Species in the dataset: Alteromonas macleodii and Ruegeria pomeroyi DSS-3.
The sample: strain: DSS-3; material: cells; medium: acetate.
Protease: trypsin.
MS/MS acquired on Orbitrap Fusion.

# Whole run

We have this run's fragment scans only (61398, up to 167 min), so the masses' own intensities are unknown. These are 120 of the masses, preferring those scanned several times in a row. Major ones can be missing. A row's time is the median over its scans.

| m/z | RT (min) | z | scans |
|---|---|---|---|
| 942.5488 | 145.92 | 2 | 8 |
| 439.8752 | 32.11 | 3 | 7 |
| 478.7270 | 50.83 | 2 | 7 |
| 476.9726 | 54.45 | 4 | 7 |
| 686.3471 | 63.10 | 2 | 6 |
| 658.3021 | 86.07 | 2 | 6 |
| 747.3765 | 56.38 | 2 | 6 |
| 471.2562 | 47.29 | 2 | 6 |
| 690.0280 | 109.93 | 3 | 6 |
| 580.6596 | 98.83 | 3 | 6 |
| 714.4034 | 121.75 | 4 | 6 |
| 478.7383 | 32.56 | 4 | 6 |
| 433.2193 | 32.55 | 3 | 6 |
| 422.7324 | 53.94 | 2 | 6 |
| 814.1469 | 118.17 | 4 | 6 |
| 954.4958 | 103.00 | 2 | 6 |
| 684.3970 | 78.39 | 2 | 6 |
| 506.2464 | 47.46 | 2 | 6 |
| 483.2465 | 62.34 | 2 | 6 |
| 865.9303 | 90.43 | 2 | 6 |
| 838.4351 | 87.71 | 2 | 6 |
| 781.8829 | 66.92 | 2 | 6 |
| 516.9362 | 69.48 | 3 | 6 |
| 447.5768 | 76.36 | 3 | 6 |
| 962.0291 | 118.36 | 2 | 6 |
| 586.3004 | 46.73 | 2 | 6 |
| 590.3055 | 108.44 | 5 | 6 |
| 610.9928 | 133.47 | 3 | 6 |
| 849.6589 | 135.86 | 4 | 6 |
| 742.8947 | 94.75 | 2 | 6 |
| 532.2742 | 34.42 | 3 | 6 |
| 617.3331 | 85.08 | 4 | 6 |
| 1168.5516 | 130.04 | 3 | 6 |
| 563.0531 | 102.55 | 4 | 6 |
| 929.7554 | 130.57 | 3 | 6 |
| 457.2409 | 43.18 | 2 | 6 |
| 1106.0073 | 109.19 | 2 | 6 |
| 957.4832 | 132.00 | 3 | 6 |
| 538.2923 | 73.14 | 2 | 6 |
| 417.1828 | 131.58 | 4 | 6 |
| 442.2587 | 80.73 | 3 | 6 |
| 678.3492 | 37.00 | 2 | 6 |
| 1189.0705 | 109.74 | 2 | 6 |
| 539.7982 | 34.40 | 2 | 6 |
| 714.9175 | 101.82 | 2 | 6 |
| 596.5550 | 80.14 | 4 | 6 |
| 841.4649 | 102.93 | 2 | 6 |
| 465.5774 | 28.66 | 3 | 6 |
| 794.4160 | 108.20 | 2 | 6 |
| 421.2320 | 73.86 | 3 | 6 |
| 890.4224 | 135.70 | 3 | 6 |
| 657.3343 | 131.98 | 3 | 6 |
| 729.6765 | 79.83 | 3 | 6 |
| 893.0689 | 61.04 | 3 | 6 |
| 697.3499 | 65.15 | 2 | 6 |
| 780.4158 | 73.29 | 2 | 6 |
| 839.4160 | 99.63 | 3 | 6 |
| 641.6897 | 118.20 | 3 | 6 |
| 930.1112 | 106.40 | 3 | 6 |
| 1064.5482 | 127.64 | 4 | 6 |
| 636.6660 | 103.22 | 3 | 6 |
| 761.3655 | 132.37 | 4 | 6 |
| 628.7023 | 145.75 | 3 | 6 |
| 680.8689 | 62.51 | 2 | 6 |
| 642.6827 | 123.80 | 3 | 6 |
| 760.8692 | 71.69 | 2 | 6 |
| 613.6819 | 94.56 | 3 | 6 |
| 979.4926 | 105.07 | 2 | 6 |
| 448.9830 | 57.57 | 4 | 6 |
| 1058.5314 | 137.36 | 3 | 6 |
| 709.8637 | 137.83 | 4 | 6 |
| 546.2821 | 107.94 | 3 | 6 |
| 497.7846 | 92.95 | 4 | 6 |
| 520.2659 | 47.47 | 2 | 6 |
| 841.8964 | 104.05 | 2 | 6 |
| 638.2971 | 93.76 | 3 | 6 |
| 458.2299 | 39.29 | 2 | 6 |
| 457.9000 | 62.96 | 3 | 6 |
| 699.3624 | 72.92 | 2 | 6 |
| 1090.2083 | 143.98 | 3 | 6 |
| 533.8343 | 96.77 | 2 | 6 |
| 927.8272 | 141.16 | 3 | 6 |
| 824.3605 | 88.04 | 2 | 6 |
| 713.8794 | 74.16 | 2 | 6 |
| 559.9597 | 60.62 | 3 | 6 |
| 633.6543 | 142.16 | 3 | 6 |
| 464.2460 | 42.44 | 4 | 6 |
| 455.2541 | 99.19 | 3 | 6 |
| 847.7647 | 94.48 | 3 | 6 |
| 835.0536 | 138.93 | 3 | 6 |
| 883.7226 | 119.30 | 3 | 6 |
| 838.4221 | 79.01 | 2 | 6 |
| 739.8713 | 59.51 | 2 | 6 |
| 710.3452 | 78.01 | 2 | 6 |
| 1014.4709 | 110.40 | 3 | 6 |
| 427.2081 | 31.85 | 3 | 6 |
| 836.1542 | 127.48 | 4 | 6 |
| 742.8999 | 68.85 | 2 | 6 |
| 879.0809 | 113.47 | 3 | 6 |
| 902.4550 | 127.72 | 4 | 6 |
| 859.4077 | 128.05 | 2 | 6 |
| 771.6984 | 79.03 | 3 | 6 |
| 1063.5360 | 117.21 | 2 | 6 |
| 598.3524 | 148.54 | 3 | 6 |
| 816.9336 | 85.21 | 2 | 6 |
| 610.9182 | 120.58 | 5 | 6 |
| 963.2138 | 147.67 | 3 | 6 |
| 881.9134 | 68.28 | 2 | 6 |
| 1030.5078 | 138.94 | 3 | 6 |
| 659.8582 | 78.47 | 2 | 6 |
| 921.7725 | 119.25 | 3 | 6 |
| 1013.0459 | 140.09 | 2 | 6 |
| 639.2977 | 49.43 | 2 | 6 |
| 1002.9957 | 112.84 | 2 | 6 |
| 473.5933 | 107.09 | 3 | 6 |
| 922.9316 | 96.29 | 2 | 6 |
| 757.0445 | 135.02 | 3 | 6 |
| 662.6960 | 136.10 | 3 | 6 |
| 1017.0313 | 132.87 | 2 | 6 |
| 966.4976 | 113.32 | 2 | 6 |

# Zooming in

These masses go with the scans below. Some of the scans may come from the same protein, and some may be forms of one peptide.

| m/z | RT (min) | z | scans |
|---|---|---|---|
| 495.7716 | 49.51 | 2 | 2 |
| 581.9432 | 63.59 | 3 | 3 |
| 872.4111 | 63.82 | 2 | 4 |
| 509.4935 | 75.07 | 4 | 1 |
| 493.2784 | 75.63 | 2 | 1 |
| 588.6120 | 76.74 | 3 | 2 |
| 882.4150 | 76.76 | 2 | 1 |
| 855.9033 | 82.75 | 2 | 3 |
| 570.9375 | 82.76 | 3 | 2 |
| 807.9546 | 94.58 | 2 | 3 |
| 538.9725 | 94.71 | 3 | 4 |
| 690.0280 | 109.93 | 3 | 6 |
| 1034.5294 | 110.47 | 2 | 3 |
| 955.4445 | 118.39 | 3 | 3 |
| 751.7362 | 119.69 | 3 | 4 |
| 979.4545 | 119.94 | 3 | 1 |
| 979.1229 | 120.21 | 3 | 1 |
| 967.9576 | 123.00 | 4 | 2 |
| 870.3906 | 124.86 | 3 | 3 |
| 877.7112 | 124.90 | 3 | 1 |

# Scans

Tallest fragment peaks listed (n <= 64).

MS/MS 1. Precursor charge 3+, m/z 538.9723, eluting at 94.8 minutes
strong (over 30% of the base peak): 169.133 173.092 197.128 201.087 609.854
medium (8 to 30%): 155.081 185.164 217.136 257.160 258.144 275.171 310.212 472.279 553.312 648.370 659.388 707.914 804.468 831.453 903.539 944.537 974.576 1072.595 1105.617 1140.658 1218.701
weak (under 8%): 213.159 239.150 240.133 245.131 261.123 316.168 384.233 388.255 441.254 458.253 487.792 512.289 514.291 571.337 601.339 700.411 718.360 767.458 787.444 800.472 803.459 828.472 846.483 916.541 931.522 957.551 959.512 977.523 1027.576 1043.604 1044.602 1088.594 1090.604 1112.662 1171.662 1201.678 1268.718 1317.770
Ions assigned: PV-CO internal (169.133) | a2 (173.092) | VL-CO internal (185.164) | PV internal (197.128) | b2 (201.087) | VL internal (213.159) | LM-CO internal (217.136) | LM internal (245.131) | y2-H2O (257.160) | y2-NH3 (258.144) | PY internal (261.123) | y2 (275.171) | PVL internal (310.212) | LMA internal (316.168) | y3 (388.255) | PVLM internal (441.254) | MAVR internal (458.253) | y12³⁺ (472.279) | y8²⁺ (487.792) | PVLMA internal (512.289) | y9²⁺ (553.312) | y10-NH3²⁺ (601.339) | y10²⁺ (609.854) | y5 (648.370) | y11²⁺ (659.388) | y12²⁺ (707.914) | y6-NH3 (787.444) | y6 (804.468) | y7 (903.539) | y8-NH3 (957.551) | y8 (974.576) | y9-NH3 (1088.594) | y9 (1105.617) | y10-NH3 (1201.678) | y10 (1218.701) | y11 (1317.770)
Peptide call: AEPVLMAVRPYIQK
Match probability: 99%
Source protein: Putrescine-binding periplasmic protein (potF, Q5LMU3)

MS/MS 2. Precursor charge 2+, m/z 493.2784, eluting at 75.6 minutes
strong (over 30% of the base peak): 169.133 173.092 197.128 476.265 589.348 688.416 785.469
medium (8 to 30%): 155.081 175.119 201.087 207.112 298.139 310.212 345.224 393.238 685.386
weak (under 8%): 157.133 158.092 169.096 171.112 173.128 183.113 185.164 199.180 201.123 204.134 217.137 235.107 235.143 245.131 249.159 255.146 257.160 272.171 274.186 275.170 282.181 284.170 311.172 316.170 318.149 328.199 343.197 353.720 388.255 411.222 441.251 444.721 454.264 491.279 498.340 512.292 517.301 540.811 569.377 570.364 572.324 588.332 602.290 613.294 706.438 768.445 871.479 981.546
Relative to scan 1, the neutral mass is about 629.35 Da lighter. Shared peaks include that scan's b2. Moved by the same mass: that scan's y6 to 175.119 (y1 here), y7 to 274.186 (y2 here), y8 to 345.224 (y3 here), y9 to 476.265 (y4 here), y10 to 589.348 (y5 here).
Ions assigned: y1-NH3 (158.092) | PV-CO internal (169.133) | AV internal (171.112) | a2 (173.092) | y1 (175.119) | PV internal (197.128) | b2 (201.087) | LM-CO internal (217.137) | LM internal (245.131) | y2-NH3 (257.160) | y2 (274.186) | b3 (298.139) | PVL internal (310.212) | LMA internal (316.170) | y3-NH3 (328.199) | y3 (345.224) | y7²⁺ (393.238) | PVLM internal (441.251) | y4 (476.265) | PVLMA internal (512.292) | y5-NH3 (572.324) | y5 (589.348) | y6 (688.416) | y7-NH3 (768.445) | y7 (785.469)
Peptide call: AEPVLMAVR
Match probability: 99%
Source protein: Putrescine-binding periplasmic protein (potF, Q5LMU3)

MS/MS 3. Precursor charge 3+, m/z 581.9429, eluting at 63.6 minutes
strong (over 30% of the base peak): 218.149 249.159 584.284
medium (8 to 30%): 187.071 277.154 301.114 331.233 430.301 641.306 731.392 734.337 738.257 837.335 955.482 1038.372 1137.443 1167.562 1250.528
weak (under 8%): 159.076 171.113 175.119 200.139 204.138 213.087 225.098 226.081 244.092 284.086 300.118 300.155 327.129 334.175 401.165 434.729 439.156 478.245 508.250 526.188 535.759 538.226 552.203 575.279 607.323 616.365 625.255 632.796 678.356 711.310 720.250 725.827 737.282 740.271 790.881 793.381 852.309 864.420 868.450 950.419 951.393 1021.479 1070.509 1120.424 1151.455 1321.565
Ions assigned: GE-CO internal (159.076) | LG internal (171.113) | GE internal (187.071) | y2-H2O (200.139) | PD internal (213.087) | y2 (218.149) | SH internal (225.098) | EN-H2O internal (226.081) | EN internal (244.092) | a2 (249.159) | b2 (277.154) | PDS internal (300.118) | LGE internal (300.155) | NPD internal (327.129) | y3 (331.233) | b3 (334.175) | DADV internal (401.165) | y4 (430.301) | y8²⁺ (434.729) | HDAD internal (439.156) | y9²⁺ (478.245) | y10²⁺ (535.759) | PDSHD internal (552.203) | y11-H2O²⁺ (575.279) | y11²⁺ (584.284) | y6 (616.365) | y12-NH3²⁺ (632.796) | y12²⁺ (641.306) | y14-NH3²⁺ (725.827) | y7 (731.392) | y14²⁺ (734.337) | y15²⁺ (790.881) | y8 (868.450) | y9 (955.482) | y10 (1070.509) | y11 (1167.562)
Peptide call: YLGENPDSHDADVIAK
Match probability: 99%
Source protein: Putrescine-binding periplasmic protein (potF, Q5LMU3)
Apparently also in the isolation window: NGEADAVFADR, charge 2, m/z 582.77; its peaks: y1 (175.119) | b3 (301.114) | y4 (508.250) | y5 (607.323) | y6 (678.356) | y7 (793.381) | y8 (864.420)

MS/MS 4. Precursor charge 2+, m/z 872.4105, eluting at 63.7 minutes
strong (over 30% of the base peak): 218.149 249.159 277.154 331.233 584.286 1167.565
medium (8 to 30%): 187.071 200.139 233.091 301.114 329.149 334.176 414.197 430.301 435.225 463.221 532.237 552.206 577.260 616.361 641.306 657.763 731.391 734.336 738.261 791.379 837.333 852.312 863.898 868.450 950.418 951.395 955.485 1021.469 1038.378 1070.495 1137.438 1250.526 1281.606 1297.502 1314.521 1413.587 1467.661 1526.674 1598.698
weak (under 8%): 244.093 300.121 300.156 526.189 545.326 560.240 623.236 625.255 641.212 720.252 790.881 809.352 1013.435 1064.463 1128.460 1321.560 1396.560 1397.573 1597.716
The same neutral mass as scan 3, in a different charge state and at about the same time. The peaks in common include scan 3's y7, y8, y9, y11, y11²⁺, y12²⁺, y14²⁺ and y15²⁺.
Ions assigned: GE internal (187.071) | y2-H2O (200.139) | y2 (218.149) | EN internal (244.093) | a2 (249.159) | b2 (277.154) | PDS internal (300.121) | LGE internal (300.156) | GEN internal (301.114) | y3 (331.233) | b3 (334.176) | LGEN internal (414.197) | y4 (430.301) | a4 (435.225) | b4 (463.221) | y5 (545.326) | PDSHD internal (552.206) | b5-NH3 (560.240) | b5 (577.260) | y11²⁺ (584.286) | y6 (616.361) | y12²⁺ (641.306) | b12²⁺ (657.763) | y7 (731.391) | y14²⁺ (734.336) | y15²⁺ (790.881) | y15²⁺ iso1 (791.379) | prec-NH3²⁺ (863.898) | y8 (868.450) | y9 (955.485) | b9 (1013.435) | b10 (1128.460) | y11 (1167.565) | y12 (1281.606) | b12-NH3 (1297.502) | b12 (1314.521) | b13-NH3 (1396.560) | b13-NH3 iso1 (1397.573) | b13 (1413.587) | y14 (1467.661) | b14 (1526.674) | b15 (1597.716)
Peptide call: YLGENPDSHDADVIAK
Match probability: 99%
Source protein: Putrescine-binding periplasmic protein (potF, Q5LMU3)

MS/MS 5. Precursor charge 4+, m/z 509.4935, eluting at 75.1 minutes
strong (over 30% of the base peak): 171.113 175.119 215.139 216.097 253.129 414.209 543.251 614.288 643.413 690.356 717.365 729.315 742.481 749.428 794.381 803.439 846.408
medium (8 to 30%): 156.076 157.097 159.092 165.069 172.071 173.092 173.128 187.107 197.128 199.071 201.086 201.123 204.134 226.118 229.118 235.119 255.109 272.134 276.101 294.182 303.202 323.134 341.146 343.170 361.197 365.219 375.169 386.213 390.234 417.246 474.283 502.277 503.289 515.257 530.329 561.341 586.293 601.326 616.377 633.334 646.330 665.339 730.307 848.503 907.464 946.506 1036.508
Ions assigned: b2-NH3 (255.109) | b2 (272.134) | y2 (294.182) | b3 (343.170) | y3 (365.219) | a4 (386.213) | b4 (414.209) | y4 (502.277) | a5 (515.257) | b5 (543.251) | a6 (586.293) | b6 (614.288) | y5 (665.339) | b7 (729.315) | y6 (794.381) | y7 (907.464) | y8 (1036.508)
Peptide call: DRAAEADNGVEIEYHAFK
Match probability: 99%
Source protein: Putrescine-binding periplasmic protein (potF, Q5LMU3)
Apparently also in the isolation window: M[Oxidation]QVILLER, charge 2, m/z 509.29; its peaks: y1 (175.119) | b2 (276.101) | b3 (375.169) | y3 (417.246) | y4 (530.329) | y5 (643.413) | y6 (742.481)

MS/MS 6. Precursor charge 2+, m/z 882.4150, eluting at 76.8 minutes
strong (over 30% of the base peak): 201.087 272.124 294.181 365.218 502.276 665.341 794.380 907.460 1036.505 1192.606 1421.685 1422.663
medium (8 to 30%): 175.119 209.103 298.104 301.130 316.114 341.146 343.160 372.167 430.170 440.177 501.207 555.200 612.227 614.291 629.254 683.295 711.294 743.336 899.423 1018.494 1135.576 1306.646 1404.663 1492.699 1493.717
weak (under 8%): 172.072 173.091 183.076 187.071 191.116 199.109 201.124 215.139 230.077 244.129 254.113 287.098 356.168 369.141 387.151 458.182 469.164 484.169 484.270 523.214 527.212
Compared with scan 5, the neutral mass is about 271.13 Da lighter. Shared peaks include scan 5's y2, y3, y4, y5, y6, y7 and y8. Shifted by that mass: scan 5's b5 to 272.124 (b3 here), b6 to 343.160 (b4 here), b7 to 458.182 (b5 here).
Ions assigned: NG internal (172.072) | AE-CO internal (173.091) | AE-H2O internal (183.076) | AD internal (187.071) | AE internal (201.087) | HA internal (209.103) | DN internal (230.077) | a3 (244.129) | b3-H2O (254.113) | b3 (272.124) | DNG internal (287.098) | y2 (294.181) | EAD-H2O internal (298.104) | YH internal (301.130) | EAD internal (316.114) | b4 (343.160) | HAF internal (356.168) | y3 (365.218) | YHA internal (372.167) | AEAD internal (387.151) | EYH internal (430.170) | b5-H2O (440.177) | b5 (458.182) | EYHA internal (501.207) | y4 (502.276) | b6-NH3 (555.200) | b7-NH3 (612.227) | b7 (629.254) | y5 (665.341) | b8-NH3 (711.294) | y6 (794.380) | y7 (907.460) | y8-H2O (1018.494) | y8 (1036.505) | y9 (1135.576) | y10 (1192.606) | y11 (1306.646) | y12-NH3 (1404.663) | y12 (1421.685) | y13 (1492.699)
Peptide call: AAEADNGVEIEYHAFK
Match probability: 98%
Source protein: Putrescine-binding periplasmic protein (potF, Q5LMU3)

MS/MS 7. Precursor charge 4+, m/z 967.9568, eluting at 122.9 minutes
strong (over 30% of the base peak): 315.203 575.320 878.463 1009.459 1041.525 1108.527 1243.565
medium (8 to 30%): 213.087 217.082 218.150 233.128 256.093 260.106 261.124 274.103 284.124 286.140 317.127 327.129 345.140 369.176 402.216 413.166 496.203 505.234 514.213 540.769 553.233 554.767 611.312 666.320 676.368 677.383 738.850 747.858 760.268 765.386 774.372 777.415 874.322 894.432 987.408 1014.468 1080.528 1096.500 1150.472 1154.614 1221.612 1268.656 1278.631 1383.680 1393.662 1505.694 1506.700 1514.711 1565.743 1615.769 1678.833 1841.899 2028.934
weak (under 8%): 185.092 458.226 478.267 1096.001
Ions assigned: PD-CO internal (185.092) | PD internal (213.087) | DT internal (217.082) | y2 (218.150) | YP-CO internal (233.128) | GDT-H2O internal (256.093) | YP internal (261.124) | GDT internal (274.103) | PDA internal (284.124) | IGD internal (286.140) | y3 (315.203) | SQE-H2O internal (327.129) | SQE internal (345.140) | PDAE internal (413.166) | y4 (478.267) | b9²⁺ (505.234) | PDAET internal (514.213) | b5 (553.233) | b10²⁺ (554.767) | y5 (575.320) | b11²⁺ (611.312) | b6 (666.320) | y6 (676.368) | b14-H2O²⁺ (738.850) | b14²⁺ (747.858) | b7 (765.386) | b15-H2O²⁺ (774.372) | y7 (777.415) | y8 (878.463) | b8 (894.432) | b9 (1009.459) | y18²⁺ (1014.468) | y9 (1041.525) | a10 (1080.528) | y19²⁺ (1096.001) | y19²⁺ iso1 (1096.500) | b10 (1108.527) | y10 (1154.614) | b11 (1221.612) | b23²⁺ (1243.565) | y11 (1268.656) | b12 (1278.631) | y12 (1383.680) | b13 (1393.662) | y13 (1514.711) | b15 (1565.743) | y14 (1615.769) | b16 (1678.833) | b17 (1841.899)
Peptide call: ASQEHLVEDVIGDTAIYPDAETMDNLYTTTPYPAK
Match probability: 99%
Source protein: Putrescine-binding periplasmic protein (potF, Q5LMU3)

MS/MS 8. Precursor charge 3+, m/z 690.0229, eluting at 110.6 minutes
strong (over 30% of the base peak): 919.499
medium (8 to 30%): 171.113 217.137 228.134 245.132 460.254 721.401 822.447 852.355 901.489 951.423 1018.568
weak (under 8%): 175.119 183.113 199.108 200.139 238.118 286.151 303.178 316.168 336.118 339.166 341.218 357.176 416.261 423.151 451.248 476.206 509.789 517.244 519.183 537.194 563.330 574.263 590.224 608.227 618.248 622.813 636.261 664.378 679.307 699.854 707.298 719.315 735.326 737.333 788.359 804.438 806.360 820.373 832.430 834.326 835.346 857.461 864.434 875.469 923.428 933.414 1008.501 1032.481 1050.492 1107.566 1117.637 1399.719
Ions assigned: PT-CO internal (171.113) | y1 (175.119) | PT internal (199.108) | a2 (217.137) | b2 (245.132) | y2-NH3 (286.151) | y2 (303.178) | b3 (316.168) | GYD internal (336.118) | PTGT internal (357.176) | y3 (416.261) | SGYD internal (423.151) | y8-H2O²⁺ (451.248) | y8²⁺ (460.254) | y9²⁺ (509.789) | b6 (517.244) | y4 (563.330) | b7 (574.263) | y5 (664.378) | b8-H2O (719.315) | y6 (721.401) | b8 (737.333) | y7-H2O (804.438) | y7 (822.447) | b9 (852.355) | y8-H2O (901.489) | y8 (919.499) | a10 (923.428) | b10-H2O (933.414) | b10 (951.423) | y9 (1018.568) | b11-H2O (1032.481) | b11 (1050.492) | y10 (1117.637)
Peptide call: MLAGGSGYDVVVPTGTFLQR
Match probability: 99%
Source protein: Putrescine-binding periplasmic protein (potF, Q5LMU3)

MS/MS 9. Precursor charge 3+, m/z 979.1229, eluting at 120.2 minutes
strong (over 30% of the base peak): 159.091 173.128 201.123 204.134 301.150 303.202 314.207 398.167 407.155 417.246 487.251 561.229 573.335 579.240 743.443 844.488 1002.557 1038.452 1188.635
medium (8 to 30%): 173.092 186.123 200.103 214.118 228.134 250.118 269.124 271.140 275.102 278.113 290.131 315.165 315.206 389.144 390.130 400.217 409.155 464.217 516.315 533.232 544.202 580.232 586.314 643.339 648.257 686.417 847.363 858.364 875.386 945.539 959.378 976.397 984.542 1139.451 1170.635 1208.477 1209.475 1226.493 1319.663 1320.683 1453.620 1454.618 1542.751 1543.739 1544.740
Ions assigned: imm(W) (159.091) | b2 (173.092) | y2-H2O (186.123) | AQ internal (200.103) | y2 (204.134) | VN internal (214.118) | IN internal (228.134) | NY-CO internal (250.118) | PGN internal (269.124) | GVN internal (271.140) | NY internal (278.113) | b3 (301.150) | y3 (303.202) | SIN internal (315.165) | PGNE internal (398.167) | y4-NH3 (400.217) | QYD internal (407.155) | NYM internal (409.155) | y4 (417.246) | b4 (464.217) | y5 (516.315) | b5-H2O (561.229) | y6 (573.335) | b5 (579.240) | y12-NH3²⁺ (586.314) | PGNEYS internal (648.257) | y7 (686.417) | y8 (743.443) | y9 (844.488) | b8 (847.363) | y10 (945.539) | b9-NH3 (959.378) | b9 (976.397) | y11-H2O (984.542) | y11 (1002.557) | y12-H2O (1170.635) | y12 (1188.635) | b11-H2O (1208.477) | b11-NH3 (1209.475) | b11 (1226.493) | b13 (1453.620) | b13 iso1 (1454.618)
Peptide call: TAQYDPGNEYSINYMWGTTGLGVNVGK
Match probability: 99%
Source protein: Putrescine-binding periplasmic protein (potF, Q5LMU3)
Apparently also in the isolation window: TVIVPFYLDTYGVPEGGK, charge 2, m/z 978.01; its peaks: b2 (201.123) | b3 (314.207) | y5 (487.251) | y7 (643.339) | y14 (1542.751)

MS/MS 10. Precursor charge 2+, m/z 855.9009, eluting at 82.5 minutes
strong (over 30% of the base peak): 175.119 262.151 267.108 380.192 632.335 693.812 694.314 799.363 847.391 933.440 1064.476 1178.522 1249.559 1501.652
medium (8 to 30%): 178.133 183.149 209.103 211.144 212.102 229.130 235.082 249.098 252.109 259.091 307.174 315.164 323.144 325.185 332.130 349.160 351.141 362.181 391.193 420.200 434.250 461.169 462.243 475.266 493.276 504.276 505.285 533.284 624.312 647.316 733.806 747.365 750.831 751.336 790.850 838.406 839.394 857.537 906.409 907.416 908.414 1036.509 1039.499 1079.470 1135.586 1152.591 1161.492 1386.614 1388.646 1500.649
Ions assigned: y1 (175.119) | a2 (183.149) | HA internal (209.103) | b2 (211.144) | PN internal (212.102) | NH internal (252.109) | y2 (262.151) | b3-H2O (307.174) | NHA internal (323.144) | b3 (325.185) | PNH internal (349.160) | y3 (391.193) | PNHA internal (420.200) | a4 (434.250) | b4 (462.243) | y4 (504.276) | a5 (505.285) | b5 (533.284) | y5 (632.335) | b6 (647.316) | y11²⁺ (693.812) | y11²⁺ iso1 (694.314) | y6 (747.365) | y12²⁺ (750.831) | y12²⁺ iso1 (751.336) | y13-NH3²⁺ (790.850) | y13²⁺ (799.363) | prec-NH3²⁺ (847.391) | y7 (933.440) | y8 (1064.476) | b9 (1079.470) | y9-NH3 (1161.492) | y9 (1178.522) | y10 (1249.559) | y11 (1386.614) | y12 (1500.649) | y12 iso1 (1501.652)
Peptide call: LPNHANMWDQIESR
Match probability: 99%
Source protein: Putrescine-binding periplasmic protein (potF, Q5LMU3)

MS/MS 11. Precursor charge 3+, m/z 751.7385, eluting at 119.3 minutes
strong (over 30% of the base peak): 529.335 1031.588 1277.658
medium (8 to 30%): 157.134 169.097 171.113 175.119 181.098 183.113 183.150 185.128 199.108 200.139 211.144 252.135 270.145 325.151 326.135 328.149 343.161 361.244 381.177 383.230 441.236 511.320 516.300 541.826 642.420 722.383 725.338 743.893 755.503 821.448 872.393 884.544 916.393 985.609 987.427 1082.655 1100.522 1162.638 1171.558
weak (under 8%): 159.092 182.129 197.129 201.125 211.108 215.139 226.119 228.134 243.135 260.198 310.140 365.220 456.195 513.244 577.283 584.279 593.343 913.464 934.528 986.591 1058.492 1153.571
Ions assigned: a2 (157.134) | b2 (185.128) | APT-H2O internal (252.135) | y2 (260.198) | APT internal (270.145) | PTE-H2O internal (310.140) | PTE internal (328.149) | y3 (361.244) | IPAT internal (383.230) | PTEL internal (441.236) | y5-H2O (511.320) | HFLD internal (513.244) | y5 (529.335) | y10²⁺ (541.826) | b11-H2O²⁺ (577.283) | y6 (642.420) | b7 (725.338) | y7 (755.503) | y8 (884.544) | y10 (1082.655) | b10 (1100.522) | b11 (1171.558)
Peptide call: LASC[Carbamidomethyl]GVHFLDAPTELIPATLK
Match probability: 99%
Source protein: Putrescine-binding periplasmic protein (potF, Q5LMU3)

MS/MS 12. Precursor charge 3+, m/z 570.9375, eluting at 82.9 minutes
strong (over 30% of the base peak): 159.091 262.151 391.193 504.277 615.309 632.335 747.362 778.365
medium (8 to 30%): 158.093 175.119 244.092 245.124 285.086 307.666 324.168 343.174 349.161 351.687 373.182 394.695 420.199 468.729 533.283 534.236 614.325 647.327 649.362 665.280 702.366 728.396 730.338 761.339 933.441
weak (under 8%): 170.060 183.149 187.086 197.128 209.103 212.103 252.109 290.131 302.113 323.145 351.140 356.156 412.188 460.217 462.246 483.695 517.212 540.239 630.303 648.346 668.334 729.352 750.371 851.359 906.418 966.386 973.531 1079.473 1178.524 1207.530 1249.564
The same neutral mass as scan 10, in a different charge state and at about the same time. The peaks in common include that scan's y2, y3, y4, y5, y6, y7, y9 and y10.
Ions assigned: y1-NH3 (158.093) | imm(W) (159.091) | y1 (175.119) | a2 (183.149) | HA internal (209.103) | PN internal (212.103) | DQ internal (244.092) | y2-NH3 (245.124) | NH internal (252.109) | y2 (262.151) | WD internal (302.113) | y5-H2O²⁺ (307.666) | NHA internal (323.145) | b6²⁺ (324.168) | PNH internal (349.161) | y3-H2O (373.182) | y3 (391.193) | PNHA internal (420.199) | b4 (462.246) | y4 (504.277) | b5 (533.283) | b9²⁺ (540.239) | y5-H2O (614.325) | y5-NH3 (615.309) | b6-NH3 (630.303) | y5 (632.335) | b6 (647.327) | PNHANM internal (665.280) | y6-H2O (729.352) | y6-NH3 (730.338) | y6 (747.362) | a7 (750.371) | b7-NH3 (761.339) | b7 (778.365) | y7 (933.441) | b9 (1079.473) | y9 (1178.524) | b10 (1207.530) | y10 (1249.564)
Peptide call: LPNHANMWDQIESR
Match probability: 99%
Source protein: Putrescine-binding periplasmic protein (potF, Q5LMU3)

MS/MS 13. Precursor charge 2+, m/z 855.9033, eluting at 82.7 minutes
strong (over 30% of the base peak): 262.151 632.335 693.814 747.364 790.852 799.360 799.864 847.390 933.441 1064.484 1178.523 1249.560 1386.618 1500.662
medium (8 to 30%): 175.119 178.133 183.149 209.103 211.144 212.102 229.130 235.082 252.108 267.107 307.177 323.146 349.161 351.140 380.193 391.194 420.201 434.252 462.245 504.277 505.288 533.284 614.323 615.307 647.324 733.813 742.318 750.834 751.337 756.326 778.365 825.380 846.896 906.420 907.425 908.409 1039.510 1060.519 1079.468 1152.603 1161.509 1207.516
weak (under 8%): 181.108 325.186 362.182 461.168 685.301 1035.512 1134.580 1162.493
Same neutral mass as scan 12, at another charge and at about the same time. Recurring here: scan 12's y2, y3, y4, y5, y6, y7, y9 and y10.
Ions assigned: y1 (175.119) | HA-CO internal (181.108) | a2 (183.149) | HA internal (209.103) | b2 (211.144) | PN internal (212.102) | NH internal (252.108) | y2 (262.151) | b3-H2O (307.177) | NHA internal (323.146) | b3 (325.186) | PNH internal (349.161) | y3 (391.194) | PNHA internal (420.201) | a4 (434.252) | b4 (462.245) | y4 (504.277) | a5 (505.288) | b5 (533.284) | y5-H2O (614.323) | y5-NH3 (615.307) | y5 (632.335) | b6 (647.324) | y11-NH3²⁺ (685.301) | y11²⁺ (693.814) | y12-NH3²⁺ (742.318) | y6 (747.364) | y12²⁺ (750.834) | y12²⁺ iso1 (751.337) | b7 (778.365) | y13-NH3²⁺ (790.852) | y13²⁺ (799.360) | y13²⁺ iso1 (799.864) | prec-H2O²⁺ (846.896) | prec-NH3²⁺ (847.390) | y7 (933.441) | y8 (1064.484) | b9 (1079.468) | y9 (1178.523) | y10 (1249.560) | y11 (1386.618) | y12 (1500.662)
Peptide call: LPNHANMWDQIESR
Match probability: 99%
Source protein: Putrescine-binding periplasmic protein (potF, Q5LMU3)

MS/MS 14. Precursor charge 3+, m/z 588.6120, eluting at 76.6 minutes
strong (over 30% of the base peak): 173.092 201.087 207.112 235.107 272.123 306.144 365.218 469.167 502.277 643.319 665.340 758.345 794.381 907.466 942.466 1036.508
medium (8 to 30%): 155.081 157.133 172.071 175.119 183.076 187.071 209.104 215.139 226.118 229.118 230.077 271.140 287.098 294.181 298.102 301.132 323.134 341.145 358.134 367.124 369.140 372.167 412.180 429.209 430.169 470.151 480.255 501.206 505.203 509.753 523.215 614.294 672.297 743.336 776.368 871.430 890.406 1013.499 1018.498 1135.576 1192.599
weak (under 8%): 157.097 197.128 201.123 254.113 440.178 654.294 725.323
The same neutral mass as scan 6, in a different charge state and at about the same time. The peaks in common include that scan's y3, y4, y5, y6, y7, y8, y9 and y10.
Ions assigned: b3-H2O (254.113) | NGV internal (271.140) | b3 (272.123) | DNG internal (287.098) | y2 (294.181) | ADNG internal (358.134) | y3 (365.218) | YHA internal (372.167) | EYH internal (430.169) | b5-H2O (440.178) | EYHA internal (501.206) | y4 (502.277) | y8-H2O²⁺ (509.753) | y5 (665.340) | y6-H2O (776.368) | y6 (794.381) | y7 (907.466) | y8-H2O (1018.498) | y8 (1036.508) | y9 (1135.576) | y10 (1192.599)
Peptide call: AAEADNGVEIEYHAFK
Match probability: 98%
Source protein: Putrescine-binding periplasmic protein (potF, Q5LMU3)
Apparently also in the isolation window: YAAIDYAAYR, charge 2, m/z 588.79; its peaks: y1 (175.119) | b2 (235.107) | b3 (306.144) | y4 (480.255) | y5 (643.319) | y6 (758.345) | y7 (871.430) | y8 (942.466) | y9 (1013.499)

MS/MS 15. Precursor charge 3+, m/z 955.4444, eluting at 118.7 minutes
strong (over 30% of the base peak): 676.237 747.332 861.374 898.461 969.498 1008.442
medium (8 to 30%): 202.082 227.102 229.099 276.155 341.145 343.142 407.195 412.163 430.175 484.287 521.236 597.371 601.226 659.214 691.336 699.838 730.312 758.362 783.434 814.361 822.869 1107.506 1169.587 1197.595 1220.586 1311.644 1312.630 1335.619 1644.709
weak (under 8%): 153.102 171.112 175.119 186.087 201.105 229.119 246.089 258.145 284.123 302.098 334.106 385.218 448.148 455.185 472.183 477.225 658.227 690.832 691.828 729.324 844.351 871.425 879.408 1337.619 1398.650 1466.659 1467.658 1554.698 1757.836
Ions assigned: LG internal (171.112) | PM-CO internal (201.105) | NS internal (202.082) | PE internal (227.102) | PM internal (229.099) | EV internal (229.119) | MN internal (246.089) | y2-H2O (258.145) | y2 (276.155) | DAP internal (284.123) | GED internal (302.098) | SMD internal (334.106) | NPE internal (341.145) | PMN internal (343.142) | b3 (385.218) | y3 (407.195) | PMNS internal (430.175) | NSMD internal (448.148) | NPEN internal (455.185) | PENM internal (472.183) | b4 (484.287) | y4 (521.236) | b5 (597.371) | PENME internal (601.226) | PMNSMD internal (676.237) | b13-H2O²⁺ (690.832) | b13-H2O²⁺ iso1 (691.336) | b13²⁺ (699.838) | y6-H2O (729.324) | y6-NH3 (730.312) | y6 (747.332) | b7 (783.434) | b15-NH3²⁺ (814.361) | b15²⁺ (822.869) | y7-NH3 (844.351) | y7 (861.374) | b16²⁺ (879.408) | b8 (898.461) | b9 (969.498) | y8 (1008.442) | y9 (1107.506) | a11 (1169.587) | b11 (1197.595) | y10 (1220.586) | b12 (1311.644) | y11 (1335.619) | y12 (1466.659) | y12 iso1 (1467.658)
Peptide call: VREVLGEDAPMNSMDLVFNPENMEK
Match probability: 99%
Source protein: Putrescine-binding periplasmic protein (potF, Q5LMU3)

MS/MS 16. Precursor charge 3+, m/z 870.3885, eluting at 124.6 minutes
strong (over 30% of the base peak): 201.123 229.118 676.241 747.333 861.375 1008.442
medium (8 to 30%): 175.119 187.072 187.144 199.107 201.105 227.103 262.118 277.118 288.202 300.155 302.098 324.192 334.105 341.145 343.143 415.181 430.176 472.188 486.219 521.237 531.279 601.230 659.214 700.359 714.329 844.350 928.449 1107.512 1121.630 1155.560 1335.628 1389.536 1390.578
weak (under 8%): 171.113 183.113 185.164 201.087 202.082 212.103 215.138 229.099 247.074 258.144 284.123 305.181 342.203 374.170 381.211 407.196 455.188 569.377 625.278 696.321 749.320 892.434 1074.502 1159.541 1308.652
Relative to scan 15, the neutral mass is about 255.17 Da lighter. Recurring here: that scan's y3, y4, y6, y7, y8, y9 and y11. Moved by the same mass: scan 15's b4 to 229.118 (b2 here), b5 to 342.203 (b3 here), b9 to 714.329 (b7 here).
Ions assigned: LG internal (171.113) | GE internal (187.072) | PE-CO internal (199.107) | PM-CO internal (201.105) | a2 (201.123) | NS internal (202.082) | NP internal (212.103) | PE internal (227.103) | PM internal (229.099) | b2 (229.118) | MD internal (247.074) | y2-H2O (258.144) | FN internal (262.118) | DAP internal (284.123) | LGE internal (300.155) | GED internal (302.098) | b3-H2O (324.192) | SMD internal (334.105) | NPE internal (341.145) | b3 (342.203) | PMN internal (343.143) | y6²⁺ (374.170) | b4-H2O (381.211) | y3 (407.196) | LGED internal (415.181) | PMNS internal (430.176) | NPEN internal (455.188) | PENM internal (472.188) | y4 (521.237) | PENME internal (601.230) | b6-H2O (625.278) | PMNSMD internal (676.241) | b7-H2O (696.321) | b7 (714.329) | y6 (747.333) | y7-NH3 (844.350) | y7 (861.375) | y8 (1008.442) | y9 (1107.512) | y11 (1335.628)
Peptide call: EVLGEDAPMNSMDLVFNPENMEK
Match probability: 90%
Source protein: Putrescine-binding periplasmic protein (potF, Q5LMU3)

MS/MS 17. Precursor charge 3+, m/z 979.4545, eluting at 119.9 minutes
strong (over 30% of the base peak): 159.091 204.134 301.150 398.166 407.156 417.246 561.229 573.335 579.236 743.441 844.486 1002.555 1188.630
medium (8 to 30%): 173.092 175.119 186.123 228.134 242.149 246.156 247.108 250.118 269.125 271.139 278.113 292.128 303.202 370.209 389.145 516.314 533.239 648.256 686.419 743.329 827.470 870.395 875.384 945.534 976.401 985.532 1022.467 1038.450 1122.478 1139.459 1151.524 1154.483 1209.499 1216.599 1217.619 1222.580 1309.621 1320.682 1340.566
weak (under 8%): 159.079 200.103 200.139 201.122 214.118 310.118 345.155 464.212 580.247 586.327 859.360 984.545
Ions assigned: imm(W) (159.091) | b2 (173.092) | y2-H2O (186.123) | AQ internal (200.103) | IN-CO internal (200.139) | SI internal (201.122) | y2 (204.134) | VN internal (214.118) | IN internal (228.134) | NY-CO internal (250.118) | PGN internal (269.125) | GVN internal (271.139) | NY internal (278.113) | QY internal (292.128) | b3 (301.150) | y3 (303.202) | WGT internal (345.155) | GVNV internal (370.209) | PGNE internal (398.166) | QYD internal (407.156) | y4 (417.246) | b4 (464.212) | y5 (516.314) | b5-H2O (561.229) | y6 (573.335) | b5 (579.236) | y7 (686.419) | y8 (743.441) | y9 (844.486) | y10 (945.534) | b9 (976.401) | y11-H2O (984.545) | y11-NH3 (985.532) | y11 (1002.555) | b10 (1139.459) | y12 (1188.630)
Peptide call: TAQYDPGNEYSINYMWGTTGLGVNVGK at M+1
Match probability: 75%
Runners-up: TAQYDPGNEYSIN[Deamidated]YMWGTTGLGVNVGK [25%]
Either deamidation, or the instrument picked a heavier isotope.
Source protein: Putrescine-binding periplasmic protein (potF, Q5LMU3)

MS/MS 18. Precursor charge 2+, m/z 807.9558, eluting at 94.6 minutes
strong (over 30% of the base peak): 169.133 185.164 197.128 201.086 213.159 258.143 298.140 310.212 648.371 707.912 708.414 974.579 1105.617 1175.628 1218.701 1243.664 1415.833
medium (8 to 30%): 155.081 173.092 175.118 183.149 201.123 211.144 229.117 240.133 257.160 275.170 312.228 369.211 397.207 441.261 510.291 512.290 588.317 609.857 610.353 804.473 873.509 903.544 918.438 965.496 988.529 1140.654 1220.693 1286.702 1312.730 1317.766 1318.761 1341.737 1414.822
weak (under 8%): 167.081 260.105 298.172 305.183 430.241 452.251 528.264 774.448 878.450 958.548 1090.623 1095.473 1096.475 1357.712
Same neutral mass as scan 1, in a different charge state and at about the same time. The peaks in common include scan 1's y6, y7, y8, y9, y10, y10²⁺, y11 and y12²⁺.
Ions assigned: a2 (173.092) | b2 (201.086) | y2-H2O (257.160) | y2-NH3 (258.143) | y2 (275.170) | b3 (298.140) | PVL internal (310.212) | a4 (369.211) | b4 (397.207) | b5 (510.291) | PVLMA internal (512.290) | y10²⁺ (609.857) | y10²⁺ iso1 (610.353) | y5 (648.371) | y12²⁺ (707.912) | y12²⁺ iso1 (708.414) | y6 (804.473) | y7 (903.544) | y8 (974.579) | y9 (1105.617) | y10 (1218.701) | y11 (1317.766) | y11 iso1 (1318.761) | y12 (1414.822) | y12 iso1 (1415.833)
Peptide call: AEPVLMAVRPYIQK
Match probability: 99%
Source protein: Putrescine-binding periplasmic protein (potF, Q5LMU3)

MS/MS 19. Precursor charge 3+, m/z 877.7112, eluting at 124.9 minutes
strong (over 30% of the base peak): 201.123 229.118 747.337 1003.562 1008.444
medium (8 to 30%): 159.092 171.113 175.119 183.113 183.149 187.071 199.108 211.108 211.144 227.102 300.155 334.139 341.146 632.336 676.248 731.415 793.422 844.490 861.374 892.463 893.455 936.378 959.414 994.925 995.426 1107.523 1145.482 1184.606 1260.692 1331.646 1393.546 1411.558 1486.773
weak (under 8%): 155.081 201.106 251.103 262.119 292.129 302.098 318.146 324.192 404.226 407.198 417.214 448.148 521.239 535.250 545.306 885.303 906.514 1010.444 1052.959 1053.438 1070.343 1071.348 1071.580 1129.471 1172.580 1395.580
Compared with scan 16, the neutral mass is about 21.97 Da heavier. Recurring here: scan 16's b2, y3, y4, y6, y7, y8 and y9.
Ions assigned: LG internal (171.113) | GE internal (187.071) | PE-CO internal (199.108) | a2 (201.123) | b2-H2O (211.108) | PE internal (227.102) | b2 (229.118) | D[Cation:Na]L internal (251.103) | FN internal (262.119) | LGE internal (300.155) | GED internal (302.098) | b3-H2O (324.192) | NPE internal (341.146) | y3 (407.198) | y4 (521.239) | y6 (747.337) | y7 (861.374) | y16²⁺ (959.414) | y17²⁺ (994.925) | y17²⁺ iso1 (995.426) | y8 (1008.444) | y9 (1107.523) | y20²⁺ (1145.482) | b13-H2O (1393.546) | b13 (1411.558)
Peptide call: EVLGEDAPMNSMDLVFNPENMEK and a sodium ion in place of a proton (+21.982 Da), position not fixed by the fragments
Match probability: 90%
Source protein: Putrescine-binding periplasmic protein (potF, Q5LMU3)

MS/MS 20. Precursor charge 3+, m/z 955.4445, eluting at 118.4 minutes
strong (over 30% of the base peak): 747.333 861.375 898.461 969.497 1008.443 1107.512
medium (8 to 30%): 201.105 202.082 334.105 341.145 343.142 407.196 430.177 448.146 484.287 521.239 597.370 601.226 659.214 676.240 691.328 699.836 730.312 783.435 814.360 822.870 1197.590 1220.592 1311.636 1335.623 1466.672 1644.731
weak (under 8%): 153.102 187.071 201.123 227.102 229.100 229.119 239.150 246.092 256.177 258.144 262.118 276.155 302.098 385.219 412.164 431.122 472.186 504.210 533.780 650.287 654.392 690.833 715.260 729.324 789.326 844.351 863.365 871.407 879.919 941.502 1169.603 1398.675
The same precursor as scan 15 and at about the same time. The peaks in common include scan 15's y4, y6, y7, y8, y9, y10, y11 and y12.
Ions assigned: GE internal (187.071) | PM-CO internal (201.105) | EV-CO internal (201.123) | NS internal (202.082) | PE internal (227.102) | PM internal (229.100) | EV internal (229.119) | b2-NH3 (239.150) | MN internal (246.092) | b2 (256.177) | y2-H2O (258.144) | FN internal (262.118) | y2 (276.155) | GED internal (302.098) | SMD internal (334.105) | NPE internal (341.145) | PMN internal (343.142) | b3 (385.219) | y3 (407.196) | PMNS internal (430.177) | NSMD internal (448.146) | PENM internal (472.186) | b4 (484.287) | y4-NH3 (504.210) | y4 (521.239) | b10²⁺ (533.780) | b5 (597.370) | PENME internal (601.226) | y5 (650.287) | b6 (654.392) | PMNSMD internal (676.240) | b13-H2O²⁺ (690.833) | b13-NH3²⁺ (691.328) | b13²⁺ (699.836) | y6-H2O (729.324) | y6-NH3 (730.312) | y6 (747.333) | b7 (783.435) | b15-NH3²⁺ (814.360) | b15²⁺ (822.870) | y7-NH3 (844.351) | y7 (861.375) | b8 (898.461) | a9 (941.502) | b9 (969.497) | y8 (1008.443) | y9 (1107.512) | a11 (1169.603) | b11 (1197.590) | y10 (1220.592) | b12 (1311.636) | y11 (1335.623) | b13 (1398.675) | y12 (1466.672) | b15 (1644.731)
Peptide call: VREVLGEDAPMNSMDLVFNPENMEK
Match probability: 99%
Source protein: Putrescine-binding periplasmic protein (potF, Q5LMU3)

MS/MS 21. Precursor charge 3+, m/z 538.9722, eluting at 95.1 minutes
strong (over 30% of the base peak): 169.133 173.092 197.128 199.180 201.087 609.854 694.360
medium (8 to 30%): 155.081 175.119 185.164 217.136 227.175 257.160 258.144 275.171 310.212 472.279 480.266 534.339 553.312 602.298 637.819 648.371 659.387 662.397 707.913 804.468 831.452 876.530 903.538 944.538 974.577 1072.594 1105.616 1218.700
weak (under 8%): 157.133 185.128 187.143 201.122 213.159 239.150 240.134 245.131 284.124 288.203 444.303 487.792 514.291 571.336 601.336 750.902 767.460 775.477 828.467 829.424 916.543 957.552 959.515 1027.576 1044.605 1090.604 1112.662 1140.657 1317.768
The same precursor as scan 1 and at about the same time. Shared peaks include scan 1's y9, y9²⁺, y10, y10²⁺, y11, y11²⁺, y12²⁺ and y12³⁺.
Ions assigned: PV-CO internal (169.133) | a2 (173.092) | VL-CO internal (185.164) | PV internal (197.128) | b2 (201.087) | VL internal (213.159) | LM-CO internal (217.136) | LM internal (245.131) | y2-H2O (257.160) | y2-NH3 (258.144) | y2 (275.171) | PVL internal (310.212) | y12³⁺ (472.279) | y8²⁺ (487.792) | y9²⁺ (553.312) | y10-NH3²⁺ (601.336) | y10²⁺ (609.854) | y5 (648.371) | y11²⁺ (659.387) | b7-H2O (694.360) | y12²⁺ (707.913) | y6 (804.468) | y7 (903.538) | y8-NH3 (957.552) | y8 (974.577) | y9 (1105.616) | y10 (1218.700) | y11 (1317.768)
Peptide call: AEPVLMAVRPYIQK
Match probability: 99%
Source protein: Putrescine-binding periplasmic protein (potF, Q5LMU3)

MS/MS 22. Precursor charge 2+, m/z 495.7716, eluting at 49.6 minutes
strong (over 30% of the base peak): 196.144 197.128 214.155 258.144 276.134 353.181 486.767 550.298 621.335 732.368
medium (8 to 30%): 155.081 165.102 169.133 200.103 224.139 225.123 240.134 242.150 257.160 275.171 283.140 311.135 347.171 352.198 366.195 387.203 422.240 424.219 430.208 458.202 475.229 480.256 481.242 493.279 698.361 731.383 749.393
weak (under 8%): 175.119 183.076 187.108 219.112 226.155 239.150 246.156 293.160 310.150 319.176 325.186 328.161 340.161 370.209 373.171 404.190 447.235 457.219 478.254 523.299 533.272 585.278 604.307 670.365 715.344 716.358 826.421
Ions assigned: QA internal (200.103) | a2 (214.155) | AF internal (219.112) | b2-H2O (224.139) | b2-NH3 (225.123) | b2 (242.150) | y2-H2O (257.160) | y2-NH3 (258.144) | y2 (275.171) | FQ internal (276.134) | QAGA internal (328.161) | AFQ internal (347.171) | b3-H2O (352.198) | b3-NH3 (353.181) | b3 (370.209) | GAFQ internal (404.190) | y3 (422.240) | b4-NH3 (424.219) | b5-H2O (480.256) | b5-NH3 (481.242) | prec-H2O²⁺ (486.767) | y4 (493.279) | y5-NH3 (533.272) | y5 (550.298) | y6-NH3 (604.307) | y6 (621.335) | b7-H2O (698.361) | y7-NH3 (732.368) | y7 (749.393) | b8-H2O (826.421)
Peptide call: QIQAGAFQK
Match probability: 99%
Source protein: Putrescine-binding periplasmic protein (potF, Q5LMU3)

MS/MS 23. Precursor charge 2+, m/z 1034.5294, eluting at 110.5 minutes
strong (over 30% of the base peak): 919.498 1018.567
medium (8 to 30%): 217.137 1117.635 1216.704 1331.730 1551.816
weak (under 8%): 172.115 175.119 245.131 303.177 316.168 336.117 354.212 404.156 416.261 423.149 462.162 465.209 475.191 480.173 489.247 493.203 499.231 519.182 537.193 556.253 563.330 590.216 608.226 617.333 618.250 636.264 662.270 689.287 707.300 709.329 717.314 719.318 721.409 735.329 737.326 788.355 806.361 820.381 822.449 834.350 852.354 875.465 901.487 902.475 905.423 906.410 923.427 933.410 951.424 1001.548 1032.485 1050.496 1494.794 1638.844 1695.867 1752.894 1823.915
The same neutral mass as scan 8, at another charge and at about the same time. Shared peaks include that scan's y1, y2, y3, y4, y7, y8, y9 and y10.
Ions assigned: y1 (175.119) | a2 (217.137) | b2 (245.131) | y2 (303.177) | b3 (316.168) | GYD internal (336.117) | y3 (416.261) | SGYD internal (423.149) | b6-H2O (499.231) | b7-H2O (556.253) | y4 (563.330) | PTGTFL internal (617.333) | a8 (709.329) | b8-H2O (719.318) | b8 (737.326) | y7 (822.449) | b9-H2O (834.350) | b9 (852.354) | y8-H2O (901.487) | y8-NH3 (902.475) | y8 (919.498) | a10 (923.427) | b10-H2O (933.410) | b10 (951.424) | y9-NH3 (1001.548) | y9 (1018.567) | b11-H2O (1032.485) | b11 (1050.496) | y10 (1117.635) | y11 (1216.704) | y12 (1331.730) | y13 (1494.794) | y14 (1551.816) | y15 (1638.844) | y16 (1695.867) | y17 (1752.894) | y18 (1823.915)
Peptide call: MLAGGSGYDVVVPTGTFLQR
Match probability: 99%
Source protein: Putrescine-binding periplasmic protein (potF, Q5LMU3)

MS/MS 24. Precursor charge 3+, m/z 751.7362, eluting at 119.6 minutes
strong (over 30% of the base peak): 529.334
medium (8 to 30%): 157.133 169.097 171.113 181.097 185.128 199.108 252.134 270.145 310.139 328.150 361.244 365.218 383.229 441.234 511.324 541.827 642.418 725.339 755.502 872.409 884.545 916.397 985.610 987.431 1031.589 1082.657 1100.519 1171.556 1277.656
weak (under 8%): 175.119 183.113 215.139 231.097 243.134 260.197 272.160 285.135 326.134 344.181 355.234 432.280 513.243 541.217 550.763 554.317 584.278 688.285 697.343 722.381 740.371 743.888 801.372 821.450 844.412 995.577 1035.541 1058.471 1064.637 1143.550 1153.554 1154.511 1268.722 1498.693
Same precursor as scan 11 and at about the same time. The peaks in common include that scan's b11, y2, y3, y5, y6, y7, y8 and y10²⁺.
Ions assigned: a2 (157.133) | AP internal (169.097) | PT-CO internal (171.113) | PT-H2O internal (181.097) | b2 (185.128) | PT internal (199.108) | TL internal (215.139) | TE internal (231.097) | EL internal (243.134) | APT-H2O internal (252.134) | y2 (260.197) | APT internal (270.145) | b3 (272.160) | HF internal (285.135) | PTE-H2O internal (310.139) | PTE internal (328.150) | TEL internal (344.181) | y3 (361.244) | IPAT internal (383.229) | y4 (432.280) | PTEL internal (441.234) | y5-H2O (511.324) | HFLD internal (513.243) | y5 (529.334) | y10²⁺ (541.827) | b10²⁺ (550.763) | PTELI internal (554.317) | y6 (642.418) | a7 (697.343) | b7 (725.339) | y7 (755.502) | a8 (844.412) | b8 (872.409) | y8 (884.545) | y10-H2O (1064.637) | b10 (1100.519) | b11-H2O (1153.554) | b11 (1171.556) | b14 (1498.693)
Peptide call: LASC[Carbamidomethyl]GVHFLDAPTELIPATLK
Match probability: 99%
Source protein: Putrescine-binding periplasmic protein (potF, Q5LMU3)

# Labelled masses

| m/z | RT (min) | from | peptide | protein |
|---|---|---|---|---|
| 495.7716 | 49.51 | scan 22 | QIQAGAFQK | potF |
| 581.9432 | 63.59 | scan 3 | YLGENPDSHDADVIAK | potF |
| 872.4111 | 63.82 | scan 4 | YLGENPDSHDADVIAK | potF |
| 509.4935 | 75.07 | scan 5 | DRAAEADNGVEIEYHAFK | potF |
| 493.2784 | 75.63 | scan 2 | AEPVLMAVR | potF |
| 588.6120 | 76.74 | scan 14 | AAEADNGVEIEYHAFK | potF |
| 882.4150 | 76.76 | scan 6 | AAEADNGVEIEYHAFK | potF |
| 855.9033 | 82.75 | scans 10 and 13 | LPNHANMWDQIESR | potF |
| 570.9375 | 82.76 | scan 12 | LPNHANMWDQIESR | potF |
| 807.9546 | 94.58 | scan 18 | AEPVLMAVRPYIQK | potF |
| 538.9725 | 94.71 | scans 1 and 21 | AEPVLMAVRPYIQK | potF |
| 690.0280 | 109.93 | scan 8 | MLAGGSGYDVVVPTGTFLQR | potF |
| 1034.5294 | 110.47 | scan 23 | MLAGGSGYDVVVPTGTFLQR | potF |
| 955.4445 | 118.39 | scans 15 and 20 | VREVLGEDAPMNSMDLVFNPENMEK | potF |
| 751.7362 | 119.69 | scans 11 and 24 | LASC[Carbamidomethyl]GVHFLDAPTELIPATLK | potF |
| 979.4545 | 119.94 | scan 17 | TAQYDPGNEYSINYMWGTTGLGVNVGK at M+1 (uncertain) | potF |
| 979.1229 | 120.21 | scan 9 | TAQYDPGNEYSINYMWGTTGLGVNVGK | potF |
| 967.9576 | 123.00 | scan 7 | ASQEHLVEDVIGDTAIYPDAETMDNLYTTTPYPAK | potF |
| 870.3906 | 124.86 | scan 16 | EVLGEDAPMNSMDLVFNPENMEK | potF |
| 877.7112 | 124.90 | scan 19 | EVLGEDAPMNSMDLVFNPENMEK with a sodium ion in place of a proton (+21.982 Da) (unlocalised) | potF |

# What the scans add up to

- Scans 1, 2, 3, 4, 5, 6, 7, 8, 9, 10, 11, 12, 13, 14, 15, 16, 17, 18, 19, 20, 21, 22, 23 and 24: 13 peptides of Putrescine-binding periplasmic protein (potF, Q5LMU3). These scans cover residues 64-92, 98-214, 244-261 and 311-345 of its 361 residues.